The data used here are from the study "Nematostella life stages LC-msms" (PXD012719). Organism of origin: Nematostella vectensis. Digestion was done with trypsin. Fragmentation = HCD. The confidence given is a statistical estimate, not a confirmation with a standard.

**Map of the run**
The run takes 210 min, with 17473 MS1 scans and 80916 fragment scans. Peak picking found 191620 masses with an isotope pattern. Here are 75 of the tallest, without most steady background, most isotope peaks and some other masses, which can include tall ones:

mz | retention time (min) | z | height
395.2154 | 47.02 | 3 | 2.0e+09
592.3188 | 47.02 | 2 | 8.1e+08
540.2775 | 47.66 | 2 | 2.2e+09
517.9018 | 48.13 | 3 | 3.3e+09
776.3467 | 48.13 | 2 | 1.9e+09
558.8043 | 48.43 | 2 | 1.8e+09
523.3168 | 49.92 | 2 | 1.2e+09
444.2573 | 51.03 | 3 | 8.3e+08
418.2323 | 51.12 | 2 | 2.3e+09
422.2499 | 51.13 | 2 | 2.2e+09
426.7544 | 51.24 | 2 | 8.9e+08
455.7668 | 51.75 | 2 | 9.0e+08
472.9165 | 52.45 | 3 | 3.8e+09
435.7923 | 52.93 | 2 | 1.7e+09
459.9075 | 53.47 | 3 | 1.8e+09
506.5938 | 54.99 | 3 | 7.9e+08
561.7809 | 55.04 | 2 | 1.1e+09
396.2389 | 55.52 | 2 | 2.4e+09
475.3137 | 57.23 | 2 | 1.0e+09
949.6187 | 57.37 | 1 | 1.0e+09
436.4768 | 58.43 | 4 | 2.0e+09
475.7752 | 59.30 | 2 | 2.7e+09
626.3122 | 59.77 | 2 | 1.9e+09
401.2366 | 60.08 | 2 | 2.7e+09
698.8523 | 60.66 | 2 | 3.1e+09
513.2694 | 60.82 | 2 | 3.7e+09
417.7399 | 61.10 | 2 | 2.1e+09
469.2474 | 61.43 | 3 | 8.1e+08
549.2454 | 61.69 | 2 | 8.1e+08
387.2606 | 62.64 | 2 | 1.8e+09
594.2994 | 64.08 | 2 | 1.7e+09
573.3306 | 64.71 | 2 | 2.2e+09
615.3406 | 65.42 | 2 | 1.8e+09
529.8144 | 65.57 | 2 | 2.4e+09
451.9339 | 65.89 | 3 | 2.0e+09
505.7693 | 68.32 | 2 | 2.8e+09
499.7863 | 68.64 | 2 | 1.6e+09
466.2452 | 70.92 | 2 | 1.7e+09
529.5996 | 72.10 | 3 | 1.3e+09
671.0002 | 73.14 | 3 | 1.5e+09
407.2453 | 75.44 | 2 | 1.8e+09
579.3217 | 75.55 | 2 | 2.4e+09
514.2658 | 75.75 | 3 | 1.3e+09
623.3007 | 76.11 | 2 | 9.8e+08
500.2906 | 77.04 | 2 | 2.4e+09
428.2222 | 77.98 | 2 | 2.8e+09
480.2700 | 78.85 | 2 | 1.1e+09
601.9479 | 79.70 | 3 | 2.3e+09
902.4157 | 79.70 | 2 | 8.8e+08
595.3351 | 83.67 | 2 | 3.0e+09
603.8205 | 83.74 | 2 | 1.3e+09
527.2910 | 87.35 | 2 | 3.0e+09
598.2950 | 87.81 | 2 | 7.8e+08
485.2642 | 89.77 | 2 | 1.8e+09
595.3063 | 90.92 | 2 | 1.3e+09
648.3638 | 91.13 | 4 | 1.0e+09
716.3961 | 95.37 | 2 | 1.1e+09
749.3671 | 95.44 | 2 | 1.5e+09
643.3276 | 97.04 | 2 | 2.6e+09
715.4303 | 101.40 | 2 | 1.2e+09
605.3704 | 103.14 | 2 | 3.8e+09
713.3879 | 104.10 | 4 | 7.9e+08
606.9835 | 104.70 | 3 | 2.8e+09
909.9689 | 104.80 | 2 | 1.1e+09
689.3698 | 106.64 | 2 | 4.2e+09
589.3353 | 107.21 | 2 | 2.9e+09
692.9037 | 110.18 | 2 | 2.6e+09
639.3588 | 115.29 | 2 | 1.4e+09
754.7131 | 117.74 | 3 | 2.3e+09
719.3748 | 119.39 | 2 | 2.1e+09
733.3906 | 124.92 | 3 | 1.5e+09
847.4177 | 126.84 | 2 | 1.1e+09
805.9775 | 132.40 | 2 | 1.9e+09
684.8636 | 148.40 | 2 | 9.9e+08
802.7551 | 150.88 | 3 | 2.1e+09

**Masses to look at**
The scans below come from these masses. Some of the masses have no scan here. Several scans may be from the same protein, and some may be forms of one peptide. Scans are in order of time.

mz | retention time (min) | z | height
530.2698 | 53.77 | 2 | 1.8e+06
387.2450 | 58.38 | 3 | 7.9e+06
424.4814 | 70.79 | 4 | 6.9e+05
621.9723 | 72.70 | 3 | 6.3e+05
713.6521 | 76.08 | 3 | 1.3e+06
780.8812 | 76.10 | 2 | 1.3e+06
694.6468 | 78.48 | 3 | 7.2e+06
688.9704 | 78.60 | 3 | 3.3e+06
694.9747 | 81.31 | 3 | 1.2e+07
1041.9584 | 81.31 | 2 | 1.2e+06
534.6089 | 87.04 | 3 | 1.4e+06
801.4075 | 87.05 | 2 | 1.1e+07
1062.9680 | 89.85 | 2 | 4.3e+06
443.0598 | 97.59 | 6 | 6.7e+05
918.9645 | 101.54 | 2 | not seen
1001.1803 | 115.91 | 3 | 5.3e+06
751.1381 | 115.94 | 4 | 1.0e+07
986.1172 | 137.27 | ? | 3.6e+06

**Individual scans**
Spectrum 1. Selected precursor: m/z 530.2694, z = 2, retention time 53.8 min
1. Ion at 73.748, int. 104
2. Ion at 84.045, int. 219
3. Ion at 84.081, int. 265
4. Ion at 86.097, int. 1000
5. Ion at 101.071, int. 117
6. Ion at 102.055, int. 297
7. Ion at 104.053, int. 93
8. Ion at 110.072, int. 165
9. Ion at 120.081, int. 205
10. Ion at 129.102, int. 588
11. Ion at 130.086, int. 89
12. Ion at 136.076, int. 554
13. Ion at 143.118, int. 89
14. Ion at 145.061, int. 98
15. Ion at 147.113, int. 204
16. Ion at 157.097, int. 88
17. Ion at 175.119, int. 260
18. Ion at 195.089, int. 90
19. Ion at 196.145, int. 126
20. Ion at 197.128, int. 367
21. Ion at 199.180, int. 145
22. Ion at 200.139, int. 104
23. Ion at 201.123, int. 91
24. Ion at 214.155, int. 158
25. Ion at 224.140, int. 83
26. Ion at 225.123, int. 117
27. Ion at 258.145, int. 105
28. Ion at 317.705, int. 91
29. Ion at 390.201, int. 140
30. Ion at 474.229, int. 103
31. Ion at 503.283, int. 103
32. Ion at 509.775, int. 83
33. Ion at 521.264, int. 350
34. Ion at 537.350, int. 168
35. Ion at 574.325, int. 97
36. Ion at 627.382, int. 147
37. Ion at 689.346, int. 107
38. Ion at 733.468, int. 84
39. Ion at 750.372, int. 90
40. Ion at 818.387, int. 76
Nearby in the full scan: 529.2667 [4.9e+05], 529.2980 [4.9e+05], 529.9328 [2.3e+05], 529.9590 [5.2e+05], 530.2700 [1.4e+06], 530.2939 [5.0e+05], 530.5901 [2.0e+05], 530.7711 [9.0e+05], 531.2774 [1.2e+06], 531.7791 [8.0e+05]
Labelled peaks: 147.113 [y1 +K]; 390.201 [y3 +NE]; 503.283 [y4 +L]; 574.325 [y5 +A]; 689.346 [y6 +D]; 818.387 [y7 +E]; 129.102 [y1-H2O]; 130.086 [y1-NH3]; 258.145 [y2-H2O]; 224.140 [b2-H2O]; 225.123 [b2-NH3]; 101.071 [a1]; 214.155 [a2]; 521.264 [precursor-H2O++]; 84.045 [imm(E-H2O)]; 84.081 [imm(K-NH3)]; 86.097 [imm(L/I)]; 102.055 [imm(E)]
Suggested sequence: QLEDALNEK (99%)

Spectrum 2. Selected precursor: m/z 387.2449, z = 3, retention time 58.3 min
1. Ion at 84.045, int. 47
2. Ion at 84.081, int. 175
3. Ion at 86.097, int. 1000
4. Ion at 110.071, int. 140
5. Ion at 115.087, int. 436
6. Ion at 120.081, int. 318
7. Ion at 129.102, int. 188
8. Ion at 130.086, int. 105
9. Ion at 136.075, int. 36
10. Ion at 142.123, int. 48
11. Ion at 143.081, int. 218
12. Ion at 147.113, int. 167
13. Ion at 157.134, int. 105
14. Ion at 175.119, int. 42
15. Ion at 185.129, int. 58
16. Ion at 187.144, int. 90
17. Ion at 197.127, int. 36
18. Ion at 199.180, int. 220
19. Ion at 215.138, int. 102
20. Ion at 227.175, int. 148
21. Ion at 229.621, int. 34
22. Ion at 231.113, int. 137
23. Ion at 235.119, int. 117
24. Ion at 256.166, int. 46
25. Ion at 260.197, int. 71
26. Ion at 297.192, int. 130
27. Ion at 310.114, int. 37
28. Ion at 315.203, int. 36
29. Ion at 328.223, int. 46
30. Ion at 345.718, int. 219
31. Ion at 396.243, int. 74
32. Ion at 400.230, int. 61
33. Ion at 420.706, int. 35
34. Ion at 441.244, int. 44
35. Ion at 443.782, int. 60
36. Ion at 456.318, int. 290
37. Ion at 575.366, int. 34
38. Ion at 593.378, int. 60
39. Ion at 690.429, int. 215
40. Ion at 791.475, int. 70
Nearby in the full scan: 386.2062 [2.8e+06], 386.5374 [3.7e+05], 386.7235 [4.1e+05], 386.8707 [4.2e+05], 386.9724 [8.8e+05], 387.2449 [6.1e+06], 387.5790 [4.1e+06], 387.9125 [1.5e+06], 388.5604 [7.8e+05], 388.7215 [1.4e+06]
Labelled peaks: 147.113 [y1 +K]; 260.197 [y2 +L]; 456.318 [y4 +PV]; 593.378 [y5 +H]; 297.192 [y5++]; 690.429 [y6 +P]; 345.718 [y6++]; 791.475 [y7 +T]; 396.243 [y7++]; 143.081 [b2 +AA]; 256.166 [b3 +L]; 129.102 [y1-H2O]; 130.086 [y1-NH3]; 443.782 [y8-H2O++]; 115.087 [a2]; 157.134 [AL-CO internal]; 185.129 [AL internal]; 187.144 [LT-CO internal]; 197.127 [PV internal]; 199.180 [LL-CO internal]; 215.138 [LT internal]; 227.175 [LL internal]; 235.119 [PH internal]; 328.223 [LLT internal]; 84.081 [imm(K-NH3)]; 86.097 [imm(L/I)]; 110.071 [imm(H)]
Suggested sequence: AALLTPHPVLK (99%)

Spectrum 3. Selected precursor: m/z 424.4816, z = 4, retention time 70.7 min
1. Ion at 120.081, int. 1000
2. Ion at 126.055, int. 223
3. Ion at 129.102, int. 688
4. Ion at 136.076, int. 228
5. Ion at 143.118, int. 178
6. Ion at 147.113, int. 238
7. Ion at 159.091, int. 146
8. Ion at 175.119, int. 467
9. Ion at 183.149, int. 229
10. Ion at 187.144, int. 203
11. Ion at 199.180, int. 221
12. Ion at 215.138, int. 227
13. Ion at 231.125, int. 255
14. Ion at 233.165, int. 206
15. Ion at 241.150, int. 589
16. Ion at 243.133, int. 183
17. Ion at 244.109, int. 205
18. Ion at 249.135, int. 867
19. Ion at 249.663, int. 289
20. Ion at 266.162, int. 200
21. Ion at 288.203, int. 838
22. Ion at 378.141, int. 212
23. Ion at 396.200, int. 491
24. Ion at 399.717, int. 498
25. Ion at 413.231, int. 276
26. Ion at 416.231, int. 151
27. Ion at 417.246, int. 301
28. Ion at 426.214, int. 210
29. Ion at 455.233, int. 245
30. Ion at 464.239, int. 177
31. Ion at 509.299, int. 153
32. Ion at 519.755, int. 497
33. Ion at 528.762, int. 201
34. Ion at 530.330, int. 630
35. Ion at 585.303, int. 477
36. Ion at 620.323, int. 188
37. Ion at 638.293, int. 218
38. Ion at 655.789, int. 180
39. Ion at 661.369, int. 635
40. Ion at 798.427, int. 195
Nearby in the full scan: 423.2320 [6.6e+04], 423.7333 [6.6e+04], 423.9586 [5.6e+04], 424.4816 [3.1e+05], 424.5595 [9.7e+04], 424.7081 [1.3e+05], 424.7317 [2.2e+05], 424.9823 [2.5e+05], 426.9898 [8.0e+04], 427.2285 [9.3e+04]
Labelled peaks: 175.119 [y1 +R]; 288.203 [y2 +I]; 417.246 [y3 +E]; 530.330 [y4 +L]; 661.369 [y5 +M]; 798.427 [y6 +H]; 399.717 [y6++]; 464.239 [y7++ +E]; 528.762 [y8++ +E]; 585.303 [y9++ +L]; 266.162 [b2 +KH]; 413.231 [b3 +F]; 455.233 [y7-H2O++]; 519.755 [y8-H2O++]; 249.135 [b2-NH3]; 396.200 [b3-NH3]; 215.138 [LE-CO internal]; 243.133 [LE internal]; 120.081 [imm(F)]
Suggested sequence: KHFILEEHMLEIR (99%)

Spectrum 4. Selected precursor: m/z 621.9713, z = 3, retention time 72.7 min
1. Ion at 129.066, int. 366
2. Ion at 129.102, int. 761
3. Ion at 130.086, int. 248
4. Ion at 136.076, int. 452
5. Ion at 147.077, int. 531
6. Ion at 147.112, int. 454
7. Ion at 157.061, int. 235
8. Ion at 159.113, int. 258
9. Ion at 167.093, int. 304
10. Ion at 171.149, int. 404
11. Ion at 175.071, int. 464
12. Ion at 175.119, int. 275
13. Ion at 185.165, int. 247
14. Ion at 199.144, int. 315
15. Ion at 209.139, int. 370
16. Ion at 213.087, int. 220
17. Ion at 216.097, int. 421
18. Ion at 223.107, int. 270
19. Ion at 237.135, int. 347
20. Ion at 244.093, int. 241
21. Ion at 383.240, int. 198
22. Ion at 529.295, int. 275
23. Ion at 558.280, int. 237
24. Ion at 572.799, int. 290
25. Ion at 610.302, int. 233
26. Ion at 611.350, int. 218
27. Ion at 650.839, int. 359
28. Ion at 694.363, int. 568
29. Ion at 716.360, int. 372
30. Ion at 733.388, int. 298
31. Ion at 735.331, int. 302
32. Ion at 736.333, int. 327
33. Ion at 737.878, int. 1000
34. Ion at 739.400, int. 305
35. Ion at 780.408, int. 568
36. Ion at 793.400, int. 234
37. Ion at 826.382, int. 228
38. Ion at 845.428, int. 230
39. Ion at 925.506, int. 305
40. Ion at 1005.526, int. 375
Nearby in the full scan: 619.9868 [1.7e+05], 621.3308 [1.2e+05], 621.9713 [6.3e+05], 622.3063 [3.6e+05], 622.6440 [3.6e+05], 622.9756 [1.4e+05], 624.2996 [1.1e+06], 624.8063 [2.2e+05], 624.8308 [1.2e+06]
Labelled peaks: 147.112 [y1 +K]; 610.302 [y5]; 780.408 [y7 +GI]; 572.799 [y10++ +GH[Carbamidomethyl]L]; 650.839 [y12++ +GV]; 694.363 [y13++ +S]; 737.878 [y14++ +S]; 845.428 [y16++ +SQ]; 175.071 [b2 +SS]; 129.102 [y1-H2O]; 130.086 [y1-NH3]; 793.400 [y15-NH3++]; 157.061 [b2-H2O]; 244.093 [b3-H2O]; 147.077 [a2]; 216.097 [SQ internal]
Suggested sequence: SSSQSSGVGH[Carbamidomethyl]LGIMFNAK (40%)

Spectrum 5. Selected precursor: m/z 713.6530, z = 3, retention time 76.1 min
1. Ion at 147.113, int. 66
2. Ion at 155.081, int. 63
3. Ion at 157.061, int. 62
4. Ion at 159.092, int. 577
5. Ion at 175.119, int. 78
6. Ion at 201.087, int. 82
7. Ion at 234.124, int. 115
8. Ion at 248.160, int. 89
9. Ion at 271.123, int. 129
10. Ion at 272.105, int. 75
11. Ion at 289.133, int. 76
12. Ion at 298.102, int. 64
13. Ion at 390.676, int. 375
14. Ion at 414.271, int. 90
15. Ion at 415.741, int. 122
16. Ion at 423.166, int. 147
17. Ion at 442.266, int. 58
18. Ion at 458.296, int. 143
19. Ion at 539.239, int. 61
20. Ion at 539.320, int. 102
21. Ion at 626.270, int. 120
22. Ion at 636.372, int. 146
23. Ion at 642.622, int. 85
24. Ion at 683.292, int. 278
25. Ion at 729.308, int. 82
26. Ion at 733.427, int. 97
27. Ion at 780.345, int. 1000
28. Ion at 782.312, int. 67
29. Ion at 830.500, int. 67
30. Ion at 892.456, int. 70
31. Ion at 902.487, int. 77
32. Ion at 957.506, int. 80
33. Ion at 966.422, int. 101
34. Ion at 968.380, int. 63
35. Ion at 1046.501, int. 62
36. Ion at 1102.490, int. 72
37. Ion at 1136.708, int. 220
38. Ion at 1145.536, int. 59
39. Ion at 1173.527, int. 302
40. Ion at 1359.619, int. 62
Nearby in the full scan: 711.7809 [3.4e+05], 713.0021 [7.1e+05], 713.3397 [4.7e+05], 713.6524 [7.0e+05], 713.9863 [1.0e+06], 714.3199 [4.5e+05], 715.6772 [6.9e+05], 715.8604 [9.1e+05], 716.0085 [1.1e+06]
Labelled peaks: 175.119 [y1 +R]; 539.239 [y4 +GFC[Carbamidomethyl]]; 626.270 [y5 +S]; 683.292 [y6 +G]; 780.345 [y7 +P]; 390.676 [y7++]; 966.422 [y8 +W]; 1102.490 [b11]; 1173.527 [b12 +A]; 1145.536 [a12]; 155.081 [PG internal]; 159.092 [imm(W)]
Suggested sequence: [Carbamidomethyl]-GSGYTLHGTNGAWPGSGFC[Carbamidomethyl]R (20%); else GSGYTLH[Carbamidomethyl]GTNGAWPGSGFC[Carbamidomethyl]R (15%)
Too few site-determining ions to place the modification firmly.

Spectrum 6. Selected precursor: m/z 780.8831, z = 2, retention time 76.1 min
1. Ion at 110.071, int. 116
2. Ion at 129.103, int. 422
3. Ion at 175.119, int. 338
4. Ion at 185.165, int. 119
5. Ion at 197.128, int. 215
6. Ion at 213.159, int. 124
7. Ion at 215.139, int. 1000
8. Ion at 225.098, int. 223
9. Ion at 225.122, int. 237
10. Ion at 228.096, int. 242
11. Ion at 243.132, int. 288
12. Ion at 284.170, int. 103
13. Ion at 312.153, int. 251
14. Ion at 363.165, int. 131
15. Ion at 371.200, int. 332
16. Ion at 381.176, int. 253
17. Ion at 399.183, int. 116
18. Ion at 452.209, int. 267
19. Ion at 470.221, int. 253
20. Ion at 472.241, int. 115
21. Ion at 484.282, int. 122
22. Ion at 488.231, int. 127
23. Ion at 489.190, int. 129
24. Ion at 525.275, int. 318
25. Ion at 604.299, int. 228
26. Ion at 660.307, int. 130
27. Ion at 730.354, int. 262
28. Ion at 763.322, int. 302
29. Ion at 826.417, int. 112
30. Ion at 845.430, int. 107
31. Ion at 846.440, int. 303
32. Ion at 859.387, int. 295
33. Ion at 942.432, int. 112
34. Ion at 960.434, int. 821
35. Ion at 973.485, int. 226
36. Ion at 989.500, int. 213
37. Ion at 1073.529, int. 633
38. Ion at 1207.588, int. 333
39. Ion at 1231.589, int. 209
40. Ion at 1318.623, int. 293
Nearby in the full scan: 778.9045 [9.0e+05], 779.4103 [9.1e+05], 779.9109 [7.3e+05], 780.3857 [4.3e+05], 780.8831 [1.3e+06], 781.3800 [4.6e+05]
Labelled peaks: 284.170 [y2 +HK]; 371.200 [y3 +S]; 484.282 [y4 +I]; 730.354 [y6 +MD]; 859.387 [y7 +E]; 960.434 [y8 +T]; 1073.529 [y9 +L]; 1231.589 [y11 +SA]; 1318.623 [y12 +S]; 243.132 [b2 +EL]; 488.231 [b5 +SSA]; 129.103 [y1-H2O]; 942.432 [y8-H2O]; 225.122 [b2-H2O]; 312.153 [b3-H2O]; 399.183 [b4-H2O]; 470.221 [b5-H2O]; 215.139 [a2]; 225.098 [SH internal]; 110.071 [imm(H)]
Suggested sequence: ELSSALTEMDISHK (99%)

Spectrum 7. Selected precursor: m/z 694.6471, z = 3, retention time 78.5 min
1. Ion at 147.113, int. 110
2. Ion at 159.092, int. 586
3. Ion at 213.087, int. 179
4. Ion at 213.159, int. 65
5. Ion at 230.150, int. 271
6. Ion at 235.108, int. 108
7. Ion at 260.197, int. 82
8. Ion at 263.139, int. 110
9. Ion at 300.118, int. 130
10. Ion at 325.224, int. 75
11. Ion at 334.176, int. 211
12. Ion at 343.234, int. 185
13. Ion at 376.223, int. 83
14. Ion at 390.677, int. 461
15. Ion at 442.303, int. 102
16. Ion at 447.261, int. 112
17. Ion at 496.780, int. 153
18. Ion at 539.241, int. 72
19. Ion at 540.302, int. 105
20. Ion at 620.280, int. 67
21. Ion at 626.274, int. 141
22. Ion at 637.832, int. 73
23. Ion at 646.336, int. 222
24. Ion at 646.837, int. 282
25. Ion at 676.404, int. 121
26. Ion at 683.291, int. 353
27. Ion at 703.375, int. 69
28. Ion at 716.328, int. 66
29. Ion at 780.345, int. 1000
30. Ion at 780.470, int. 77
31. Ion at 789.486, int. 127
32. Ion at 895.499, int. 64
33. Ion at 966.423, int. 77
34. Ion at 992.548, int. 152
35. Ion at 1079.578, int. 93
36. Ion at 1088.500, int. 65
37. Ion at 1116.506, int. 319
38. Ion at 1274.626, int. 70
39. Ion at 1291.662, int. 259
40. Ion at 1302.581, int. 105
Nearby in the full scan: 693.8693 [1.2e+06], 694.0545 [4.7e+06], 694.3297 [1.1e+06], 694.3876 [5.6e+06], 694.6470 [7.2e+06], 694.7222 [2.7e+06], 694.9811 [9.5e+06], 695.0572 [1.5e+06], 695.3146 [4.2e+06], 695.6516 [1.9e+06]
Labelled peaks: 539.241 [y4]; 626.274 [y5 +S]; 683.291 [y6 +G]; 780.345 [y7 +P]; 390.677 [y7++]; 966.423 [y8 +W]; 716.328 [b7]; 1116.506 [b12]; 1302.581 [b13 +W]; 159.092 [imm(W)]
Suggested sequence: GSGYTLHGTNGAWPGSGFC[Carbamidomethyl]R (90%)

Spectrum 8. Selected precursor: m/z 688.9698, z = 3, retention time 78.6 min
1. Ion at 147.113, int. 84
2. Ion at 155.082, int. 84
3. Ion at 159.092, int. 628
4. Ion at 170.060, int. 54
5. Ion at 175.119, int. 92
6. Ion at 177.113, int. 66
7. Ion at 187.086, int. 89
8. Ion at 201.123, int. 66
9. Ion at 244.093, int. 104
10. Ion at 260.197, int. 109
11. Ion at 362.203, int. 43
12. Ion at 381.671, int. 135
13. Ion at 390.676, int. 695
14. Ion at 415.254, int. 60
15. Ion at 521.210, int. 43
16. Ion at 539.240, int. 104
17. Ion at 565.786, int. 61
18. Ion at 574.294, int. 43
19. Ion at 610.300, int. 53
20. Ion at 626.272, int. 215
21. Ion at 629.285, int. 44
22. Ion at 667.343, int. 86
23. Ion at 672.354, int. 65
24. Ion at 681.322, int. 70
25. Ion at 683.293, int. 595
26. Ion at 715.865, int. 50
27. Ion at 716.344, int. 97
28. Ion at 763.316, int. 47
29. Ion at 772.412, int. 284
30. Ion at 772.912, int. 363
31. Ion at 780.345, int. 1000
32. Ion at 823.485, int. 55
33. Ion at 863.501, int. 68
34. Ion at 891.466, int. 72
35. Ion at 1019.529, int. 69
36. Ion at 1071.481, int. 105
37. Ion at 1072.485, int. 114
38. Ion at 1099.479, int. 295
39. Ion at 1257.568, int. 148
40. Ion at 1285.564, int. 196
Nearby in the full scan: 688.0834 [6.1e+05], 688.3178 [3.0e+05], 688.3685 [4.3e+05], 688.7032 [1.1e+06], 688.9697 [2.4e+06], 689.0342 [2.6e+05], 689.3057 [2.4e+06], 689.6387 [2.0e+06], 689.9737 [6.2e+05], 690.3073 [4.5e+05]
Labelled peaks: 175.119 [y1 +R]; 539.240 [y4 +GFC[Carbamidomethyl]]; 626.272 [y5 +S]; 683.293 [y6 +G]; 780.345 [y7 +P]; 390.676 [y7++]; 716.344 [b7]; 1099.479 [b12]; 1285.564 [b13 +W]; 763.316 [y7-NH3]; 381.671 [y7-H2O++]; 1071.481 [a12]; 1257.568 [a13]; 155.082 [PG internal]; 159.092 [imm(W)]; 1072.485 [a12 M+1]
Suggested sequence: GSGYTLHGTN[Ammonia-loss]GAWPGSGFC[Carbamidomethyl]R (35%)

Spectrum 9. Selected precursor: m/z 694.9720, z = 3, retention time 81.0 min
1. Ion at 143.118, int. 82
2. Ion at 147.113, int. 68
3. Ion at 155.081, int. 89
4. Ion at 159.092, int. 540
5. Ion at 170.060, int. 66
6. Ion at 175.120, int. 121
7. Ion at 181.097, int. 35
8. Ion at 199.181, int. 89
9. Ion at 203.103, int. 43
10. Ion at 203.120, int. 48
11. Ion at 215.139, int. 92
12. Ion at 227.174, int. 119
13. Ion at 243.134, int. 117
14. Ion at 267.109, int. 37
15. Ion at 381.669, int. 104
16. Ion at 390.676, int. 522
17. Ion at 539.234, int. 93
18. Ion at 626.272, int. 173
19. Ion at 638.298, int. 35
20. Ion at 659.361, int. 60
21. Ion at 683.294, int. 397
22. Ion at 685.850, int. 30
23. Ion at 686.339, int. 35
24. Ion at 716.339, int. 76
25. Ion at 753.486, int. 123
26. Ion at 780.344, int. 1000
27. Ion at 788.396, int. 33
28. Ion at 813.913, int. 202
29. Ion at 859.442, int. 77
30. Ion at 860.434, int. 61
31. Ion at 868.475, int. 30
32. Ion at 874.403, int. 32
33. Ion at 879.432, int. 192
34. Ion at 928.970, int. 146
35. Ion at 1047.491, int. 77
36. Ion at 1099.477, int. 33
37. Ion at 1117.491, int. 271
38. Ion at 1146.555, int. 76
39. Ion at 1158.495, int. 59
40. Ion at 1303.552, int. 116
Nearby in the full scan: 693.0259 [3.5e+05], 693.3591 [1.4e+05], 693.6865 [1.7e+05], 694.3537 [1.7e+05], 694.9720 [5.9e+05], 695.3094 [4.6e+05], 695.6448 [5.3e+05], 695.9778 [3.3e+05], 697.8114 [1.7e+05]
Compared with scan 7, this peptide measures about 0.97 Da heavier. Shared peaks include that scan's b7, y4, y5, y6, y7 and y7++. Moved by the same mass: scan 7's b12 to 1117.491.
Labelled peaks: 175.120 [y1 +R]; 539.234 [y4 +GFC[Carbamidomethyl]]; 626.272 [y5 +S]; 683.294 [y6 +G]; 780.344 [y7 +P]; 390.676 [y7++]; 716.339 [b7]; 874.403 [b9 +GT]; 1117.491 [b12 +N[Deamidated]GA]; 381.669 [y7-H2O++]; 1099.477 [b12-H2O]; 155.081 [PG internal]; 215.139 [TL internal]; 159.092 [imm(W)]
Suggested sequence: GSGYTLHGTN[Deamidated]GAWPGSGFC[Carbamidomethyl]R (85%)

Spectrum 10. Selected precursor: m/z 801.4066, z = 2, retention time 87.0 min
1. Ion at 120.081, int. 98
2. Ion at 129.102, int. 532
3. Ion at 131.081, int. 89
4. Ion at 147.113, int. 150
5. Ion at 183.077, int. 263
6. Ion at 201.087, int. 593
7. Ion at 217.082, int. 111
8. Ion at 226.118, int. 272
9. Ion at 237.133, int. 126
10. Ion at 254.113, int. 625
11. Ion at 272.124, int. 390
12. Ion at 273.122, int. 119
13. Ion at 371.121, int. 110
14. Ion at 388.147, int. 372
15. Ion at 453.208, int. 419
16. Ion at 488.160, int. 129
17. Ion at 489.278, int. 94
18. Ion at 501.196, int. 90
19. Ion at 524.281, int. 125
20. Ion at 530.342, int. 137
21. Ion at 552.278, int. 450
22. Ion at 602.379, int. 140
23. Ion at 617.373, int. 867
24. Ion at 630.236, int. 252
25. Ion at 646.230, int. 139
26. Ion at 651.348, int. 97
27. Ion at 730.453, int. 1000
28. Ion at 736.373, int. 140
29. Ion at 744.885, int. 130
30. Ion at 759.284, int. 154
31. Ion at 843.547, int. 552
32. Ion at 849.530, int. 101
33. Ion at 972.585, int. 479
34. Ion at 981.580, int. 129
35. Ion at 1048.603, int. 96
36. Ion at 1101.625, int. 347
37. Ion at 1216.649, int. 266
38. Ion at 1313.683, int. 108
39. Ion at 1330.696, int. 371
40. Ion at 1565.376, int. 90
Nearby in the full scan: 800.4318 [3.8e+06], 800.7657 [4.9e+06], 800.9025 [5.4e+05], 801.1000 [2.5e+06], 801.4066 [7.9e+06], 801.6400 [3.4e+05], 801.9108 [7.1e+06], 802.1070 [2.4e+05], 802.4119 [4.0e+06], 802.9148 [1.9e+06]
Labelled peaks: 147.113 [y1 +K]; 530.342 [y4 +NLR]; 617.373 [y5 +S]; 730.453 [y6 +L]; 843.547 [y7 +I]; 972.585 [y8 +E]; 1101.625 [y9 +E]; 1216.649 [y10 +D]; 1330.696 [y11 +N]; 744.885 [y13++ +SA]; 201.087 [b2 +[Acetyl]-AS]; 272.124 [b3 +A]; 501.196 [b5 +ND]; 630.236 [b6 +E]; 759.284 [b7 +E]; 129.102 [y1-H2O]; 736.373 [y13-NH3++]; 183.077 [b2-H2O]; 254.113 [b3-H2O]; 273.122 [SAN internal]; 388.147 [SAND internal]; 488.160 [NDEE internal]
Suggested sequence: [Acetyl]-ASANDEEILSNLRK (99%)

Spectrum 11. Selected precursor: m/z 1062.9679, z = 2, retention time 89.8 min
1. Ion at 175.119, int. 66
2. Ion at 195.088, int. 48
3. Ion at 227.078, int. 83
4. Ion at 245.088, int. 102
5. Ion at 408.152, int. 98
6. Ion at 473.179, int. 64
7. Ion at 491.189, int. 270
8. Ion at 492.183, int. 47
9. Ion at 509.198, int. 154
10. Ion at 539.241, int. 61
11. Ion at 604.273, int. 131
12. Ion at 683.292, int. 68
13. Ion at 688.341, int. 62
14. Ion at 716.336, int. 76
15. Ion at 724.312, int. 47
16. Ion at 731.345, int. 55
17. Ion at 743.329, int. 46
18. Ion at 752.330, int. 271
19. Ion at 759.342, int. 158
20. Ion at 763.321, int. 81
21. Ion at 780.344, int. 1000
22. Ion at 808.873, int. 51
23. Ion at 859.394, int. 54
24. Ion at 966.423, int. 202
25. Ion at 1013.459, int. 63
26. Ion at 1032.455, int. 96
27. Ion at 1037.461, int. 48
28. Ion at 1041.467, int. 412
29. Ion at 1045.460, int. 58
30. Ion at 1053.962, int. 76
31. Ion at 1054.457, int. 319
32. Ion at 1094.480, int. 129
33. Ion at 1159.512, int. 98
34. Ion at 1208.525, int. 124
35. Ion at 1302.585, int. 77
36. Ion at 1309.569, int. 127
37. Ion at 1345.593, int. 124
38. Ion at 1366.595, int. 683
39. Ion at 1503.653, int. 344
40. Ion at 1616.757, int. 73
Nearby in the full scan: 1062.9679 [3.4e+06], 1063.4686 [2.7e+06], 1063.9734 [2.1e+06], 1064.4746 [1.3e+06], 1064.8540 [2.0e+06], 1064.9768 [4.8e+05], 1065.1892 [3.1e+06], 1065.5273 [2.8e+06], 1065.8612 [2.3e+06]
Relative to scan 7, the neutral mass is about 43.00 Da heavier. The peaks in common include that scan's y4, y6, y7 and y8. Shifted by that mass: scan 7's b7 to 759.342, b12 to 1159.512, b13 to 1345.593.
Labelled peaks: 175.119 [y1 +R]; 539.241 [y4 +GFC[Carbamidomethyl]]; 683.292 [y6 +GS]; 780.344 [y7 +P]; 966.423 [y8 +W]; 1037.461 [y9 +A]; 1094.480 [y10 +G]; 1208.525 [y11 +N]; 1309.569 [y12 +T]; 1366.595 [y13 +G]; 1503.653 [y14 +H]; 752.330 [y14++]; 808.873 [y15++ +L]; 859.394 [y16++ +T]; 245.088 [b3 +[Carbamyl]-GSG]; 408.152 [b4 +Y]; 509.198 [b5 +T]; 759.342 [b7 +LH]; 1159.512 [b12]; 1345.593 [b13 +W]; 763.321 [y7-NH3]; 743.329 [y14-H2O++]; 227.078 [b3-H2O]; 491.189 [b5-H2O]; 604.273 [b6-H2O]; 731.345 [a7]; 1053.962 [precursor-H2O++]; 1054.457 [precursor-NH3++]; 195.088 [HG internal]
Suggested sequence: [Carbamyl]-GSGYTLHGTNGAWPGSGFC[Carbamidomethyl]R (85%)

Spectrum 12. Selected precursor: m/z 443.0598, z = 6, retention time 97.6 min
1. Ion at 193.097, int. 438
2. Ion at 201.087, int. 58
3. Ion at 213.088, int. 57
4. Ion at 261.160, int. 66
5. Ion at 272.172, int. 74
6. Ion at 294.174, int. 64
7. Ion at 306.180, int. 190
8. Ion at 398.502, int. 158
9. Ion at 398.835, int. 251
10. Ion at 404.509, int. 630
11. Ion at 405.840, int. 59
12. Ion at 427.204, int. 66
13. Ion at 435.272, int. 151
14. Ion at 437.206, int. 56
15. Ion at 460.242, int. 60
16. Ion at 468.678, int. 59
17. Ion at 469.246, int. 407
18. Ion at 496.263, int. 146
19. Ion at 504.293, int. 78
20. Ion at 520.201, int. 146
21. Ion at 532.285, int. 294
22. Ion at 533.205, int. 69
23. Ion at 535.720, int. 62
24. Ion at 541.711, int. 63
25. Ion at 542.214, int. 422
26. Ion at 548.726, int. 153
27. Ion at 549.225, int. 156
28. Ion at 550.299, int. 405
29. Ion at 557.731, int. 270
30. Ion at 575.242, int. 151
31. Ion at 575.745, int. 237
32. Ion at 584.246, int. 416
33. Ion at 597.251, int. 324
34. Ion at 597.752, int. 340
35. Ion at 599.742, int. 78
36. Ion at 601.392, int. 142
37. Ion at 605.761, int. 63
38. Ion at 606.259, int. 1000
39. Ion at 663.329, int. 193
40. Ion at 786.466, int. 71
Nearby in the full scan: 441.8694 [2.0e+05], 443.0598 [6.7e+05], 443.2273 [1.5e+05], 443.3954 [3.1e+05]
Labelled peaks: 272.172 [y2 +PR]; 496.263 [y4 +SH]; 469.246 [y8++]; 532.285 [b4]; 663.329 [b5 +M]; 460.242 [y8-H2O++]; 504.293 [a4]
Suggested sequence: VREFMLAEIEHFVDPTDKSHPR (60%)

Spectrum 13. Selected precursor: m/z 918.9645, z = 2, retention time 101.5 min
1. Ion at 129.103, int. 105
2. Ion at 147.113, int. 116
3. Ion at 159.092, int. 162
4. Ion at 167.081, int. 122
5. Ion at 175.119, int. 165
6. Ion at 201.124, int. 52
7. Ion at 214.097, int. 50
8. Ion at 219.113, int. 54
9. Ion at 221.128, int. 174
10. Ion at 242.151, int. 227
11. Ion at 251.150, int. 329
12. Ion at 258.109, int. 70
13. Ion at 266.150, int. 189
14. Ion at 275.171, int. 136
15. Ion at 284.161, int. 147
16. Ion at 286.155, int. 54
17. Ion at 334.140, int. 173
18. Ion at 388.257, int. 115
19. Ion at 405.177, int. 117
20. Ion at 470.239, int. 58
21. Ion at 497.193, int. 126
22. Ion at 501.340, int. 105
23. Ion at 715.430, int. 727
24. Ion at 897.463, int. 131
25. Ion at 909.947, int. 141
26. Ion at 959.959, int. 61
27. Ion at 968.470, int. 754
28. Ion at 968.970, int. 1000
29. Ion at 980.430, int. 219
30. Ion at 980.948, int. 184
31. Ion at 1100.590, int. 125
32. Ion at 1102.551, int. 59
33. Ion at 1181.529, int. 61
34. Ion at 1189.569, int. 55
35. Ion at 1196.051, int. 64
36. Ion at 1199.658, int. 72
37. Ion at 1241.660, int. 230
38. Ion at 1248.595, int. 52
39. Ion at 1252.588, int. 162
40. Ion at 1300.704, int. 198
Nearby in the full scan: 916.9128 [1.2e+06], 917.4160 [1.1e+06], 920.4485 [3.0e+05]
Labelled peaks: 147.113 [y1 +K]; 275.171 [y2 +Q]; 388.257 [y3 +I]; 501.340 [y4 +L]; 1100.590 [y9]; 1199.658 [y10 +V]; 1300.704 [y11 +T]; 334.140 [b3 +GEF]; 405.177 [b4 +A]; 129.103 [y1-H2O]; 909.947 [precursor-NH3++]
Suggested sequence: GEFAMTVDDQQLLIQK at M+1 (99%)

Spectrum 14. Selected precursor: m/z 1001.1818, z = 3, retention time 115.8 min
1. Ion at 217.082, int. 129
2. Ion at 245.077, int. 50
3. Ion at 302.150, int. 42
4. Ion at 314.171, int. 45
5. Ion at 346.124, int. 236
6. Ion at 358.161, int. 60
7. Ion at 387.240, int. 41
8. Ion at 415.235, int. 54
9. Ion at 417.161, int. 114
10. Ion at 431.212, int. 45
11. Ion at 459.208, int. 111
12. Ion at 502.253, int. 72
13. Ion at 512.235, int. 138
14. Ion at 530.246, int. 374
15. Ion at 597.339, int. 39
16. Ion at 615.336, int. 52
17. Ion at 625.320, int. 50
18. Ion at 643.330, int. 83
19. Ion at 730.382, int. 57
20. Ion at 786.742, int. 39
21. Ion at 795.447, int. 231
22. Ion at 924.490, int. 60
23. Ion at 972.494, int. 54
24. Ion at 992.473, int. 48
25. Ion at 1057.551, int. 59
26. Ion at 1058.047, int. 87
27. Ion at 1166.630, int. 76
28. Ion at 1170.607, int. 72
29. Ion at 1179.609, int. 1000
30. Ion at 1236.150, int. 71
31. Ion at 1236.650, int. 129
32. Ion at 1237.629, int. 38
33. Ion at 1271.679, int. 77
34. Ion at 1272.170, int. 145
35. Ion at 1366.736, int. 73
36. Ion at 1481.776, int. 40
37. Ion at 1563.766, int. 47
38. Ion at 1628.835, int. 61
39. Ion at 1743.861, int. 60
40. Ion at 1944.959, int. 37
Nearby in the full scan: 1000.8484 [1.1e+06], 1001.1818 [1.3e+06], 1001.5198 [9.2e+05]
Labelled peaks: 795.447 [y7]; 924.490 [y8 +E]; 1166.630 [y10 +NK]; 1366.736 [y12 +TV]; 1481.776 [y13 +D]; 1628.835 [y14 +F]; 1743.861 [y15 +D]; 972.494 [y17++ +TV]; 1179.609 [y21++]; 1236.150 [y22++ +I]; 1271.679 [y23++ +A]; 217.082 [b2 +TD]; 346.124 [b3 +E]; 459.208 [b4 +I]; 530.246 [b5 +A]; 643.330 [b6 +I]; 1057.551 [b10]; 1170.607 [y21-H2O++]; 512.235 [b5-H2O]; 625.320 [b6-H2O]; 431.212 [a4]; 502.253 [a5]; 615.336 [a6]; 245.077 [DE internal]; 302.150 [PFG internal]; 314.171 [EIA internal]; 358.161 [DEI internal]; 415.235 [IPFG internal]; 1236.650 [y22++ M+1]; 1272.170 [y23++ M+1]
Suggested sequence: TDEIAIPFGITVDFDTVNKEPHTATLR at M+1 (99%)

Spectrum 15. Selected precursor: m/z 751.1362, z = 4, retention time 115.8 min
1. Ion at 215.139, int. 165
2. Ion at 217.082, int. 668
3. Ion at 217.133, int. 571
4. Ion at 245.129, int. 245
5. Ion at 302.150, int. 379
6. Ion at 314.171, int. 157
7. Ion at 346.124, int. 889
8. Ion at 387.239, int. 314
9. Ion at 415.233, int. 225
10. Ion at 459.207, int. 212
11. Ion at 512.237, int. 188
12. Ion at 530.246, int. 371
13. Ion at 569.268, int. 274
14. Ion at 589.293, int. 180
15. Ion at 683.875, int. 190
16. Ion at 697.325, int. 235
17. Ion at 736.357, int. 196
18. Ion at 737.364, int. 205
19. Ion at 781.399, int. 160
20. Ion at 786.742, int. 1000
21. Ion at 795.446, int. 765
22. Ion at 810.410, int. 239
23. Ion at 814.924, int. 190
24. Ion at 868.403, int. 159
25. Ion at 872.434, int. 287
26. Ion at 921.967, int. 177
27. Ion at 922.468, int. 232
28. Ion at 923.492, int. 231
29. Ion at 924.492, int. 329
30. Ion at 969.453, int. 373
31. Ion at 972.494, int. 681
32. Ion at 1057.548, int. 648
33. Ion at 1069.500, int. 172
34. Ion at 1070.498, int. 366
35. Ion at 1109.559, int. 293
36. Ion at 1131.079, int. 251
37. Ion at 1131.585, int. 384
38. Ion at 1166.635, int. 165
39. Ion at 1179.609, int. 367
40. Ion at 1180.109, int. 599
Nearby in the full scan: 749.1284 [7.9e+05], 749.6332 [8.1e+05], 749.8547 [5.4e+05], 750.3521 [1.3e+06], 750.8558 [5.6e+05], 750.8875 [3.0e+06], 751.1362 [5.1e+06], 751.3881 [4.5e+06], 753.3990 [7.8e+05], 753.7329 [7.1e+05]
Labelled peaks: 795.446 [y7]; 924.492 [y8 +E]; 1166.635 [y10 +NK]; 683.875 [y12++ +TV]; 814.924 [y14++ +FD]; 872.434 [y15++ +D]; 921.967 [y16++ +V]; 972.494 [y17++ +T]; 1131.079 [y20++ +FGI]; 1179.609 [y21++ +P]; 786.742 [y21+++]; 217.082 [b2 +TD]; 346.124 [b3 +E]; 459.207 [b4 +I]; 530.246 [b5 +A]; 1057.548 [b10]; 512.237 [b5-H2O]; 215.139 [IT internal]; 217.133 [PF-CO internal]; 245.129 [PF internal]; 302.150 [PFG internal]; 314.171 [EIA internal]; 415.233 [IPFG internal]; 922.468 [y16++ M+1]; 1131.585 [y20++ M+1]; 1180.109 [y21++ M+1]
Suggested sequence: TDEIAIPFGITVDFDTVNKEPHTATLR at M+1 (99%)

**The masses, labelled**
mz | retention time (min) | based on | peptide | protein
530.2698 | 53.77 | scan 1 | QLEDALNEK | Glycine--tRNA ligase (A7RRU7)
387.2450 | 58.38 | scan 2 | AALLTPHPVLK | Glycine--tRNA ligase (A7RRU7)
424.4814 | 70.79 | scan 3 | KHFILEEHMLEIR | Glycine--tRNA ligase (A7RRU7)
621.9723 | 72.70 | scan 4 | SSSQSSGVGH[Carbamidomethyl]LGIMFNAK (only a guess) | 3-keto-disaccharide hydrolase domain-containing protein (A7SQ30), if the peptide is right
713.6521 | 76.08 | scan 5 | [Carbamidomethyl]-GSGYTLHGTNGAWPGSGFC[Carbamidomethyl]R (only a guess) | 3-keto-disaccharide hydrolase domain-containing protein (A7SQ30), if the peptide is right
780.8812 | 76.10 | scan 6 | ELSSALTEMDISHK | Glycine--tRNA ligase (A7RRU7)
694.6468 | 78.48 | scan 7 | GSGYTLHGTNGAWPGSGFC[Carbamidomethyl]R | 3-keto-disaccharide hydrolase domain-containing protein (A7SQ30)
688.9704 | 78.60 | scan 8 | GSGYTLHGTN[Ammonia-loss]GAWPGSGFC[Carbamidomethyl]R (only a guess) | 3-keto-disaccharide hydrolase domain-containing protein (A7SQ30), if the peptide is right
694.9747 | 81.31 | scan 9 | GSGYTLHGTN[Deamidated]GAWPGSGFC[Carbamidomethyl]R | 3-keto-disaccharide hydrolase domain-containing protein (A7SQ30)
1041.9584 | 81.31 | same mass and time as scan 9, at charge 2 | GSGYTLHGTN[Deamidated]GAWPGSGFC[Carbamidomethyl]R | 3-keto-disaccharide hydrolase domain-containing protein (A7SQ30)
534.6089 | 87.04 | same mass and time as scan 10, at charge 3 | [Acetyl]-ASANDEEILSNLRK | Glycine--tRNA ligase (A7RRU7)
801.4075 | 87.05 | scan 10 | [Acetyl]-ASANDEEILSNLRK | Glycine--tRNA ligase (A7RRU7)
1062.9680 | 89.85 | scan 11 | [Carbamyl]-GSGYTLHGTNGAWPGSGFC[Carbamidomethyl]R | 3-keto-disaccharide hydrolase domain-containing protein (A7SQ30)
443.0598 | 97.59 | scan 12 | VREFMLAEIEHFVDPTDKSHPR (uncertain) | Glycine--tRNA ligase (A7RRU7), if the peptide is right
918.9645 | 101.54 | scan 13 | GEFAMTVDDQQLLIQK at M+1 | Glycine--tRNA ligase (A7RRU7)
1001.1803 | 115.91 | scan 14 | TDEIAIPFGITVDFDTVNKEPHTATLR at M+1 | Glycine--tRNA ligase (A7RRU7)
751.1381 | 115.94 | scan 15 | TDEIAIPFGITVDFDTVNKEPHTATLR at M+1 | Glycine--tRNA ligase (A7RRU7)
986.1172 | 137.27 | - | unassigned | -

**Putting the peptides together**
- Scans 1, 2, 3, 6, 10, 13, 14 and 15: 7 peptides of Glycine--tRNA ligase (NEMVEDRAFT_v1g162025, A7RRU7). These scans cover residues 2-15, 113-136, 475-499, 580-593 and 608-634 of its 681 residues. Scan 12 may belong here too.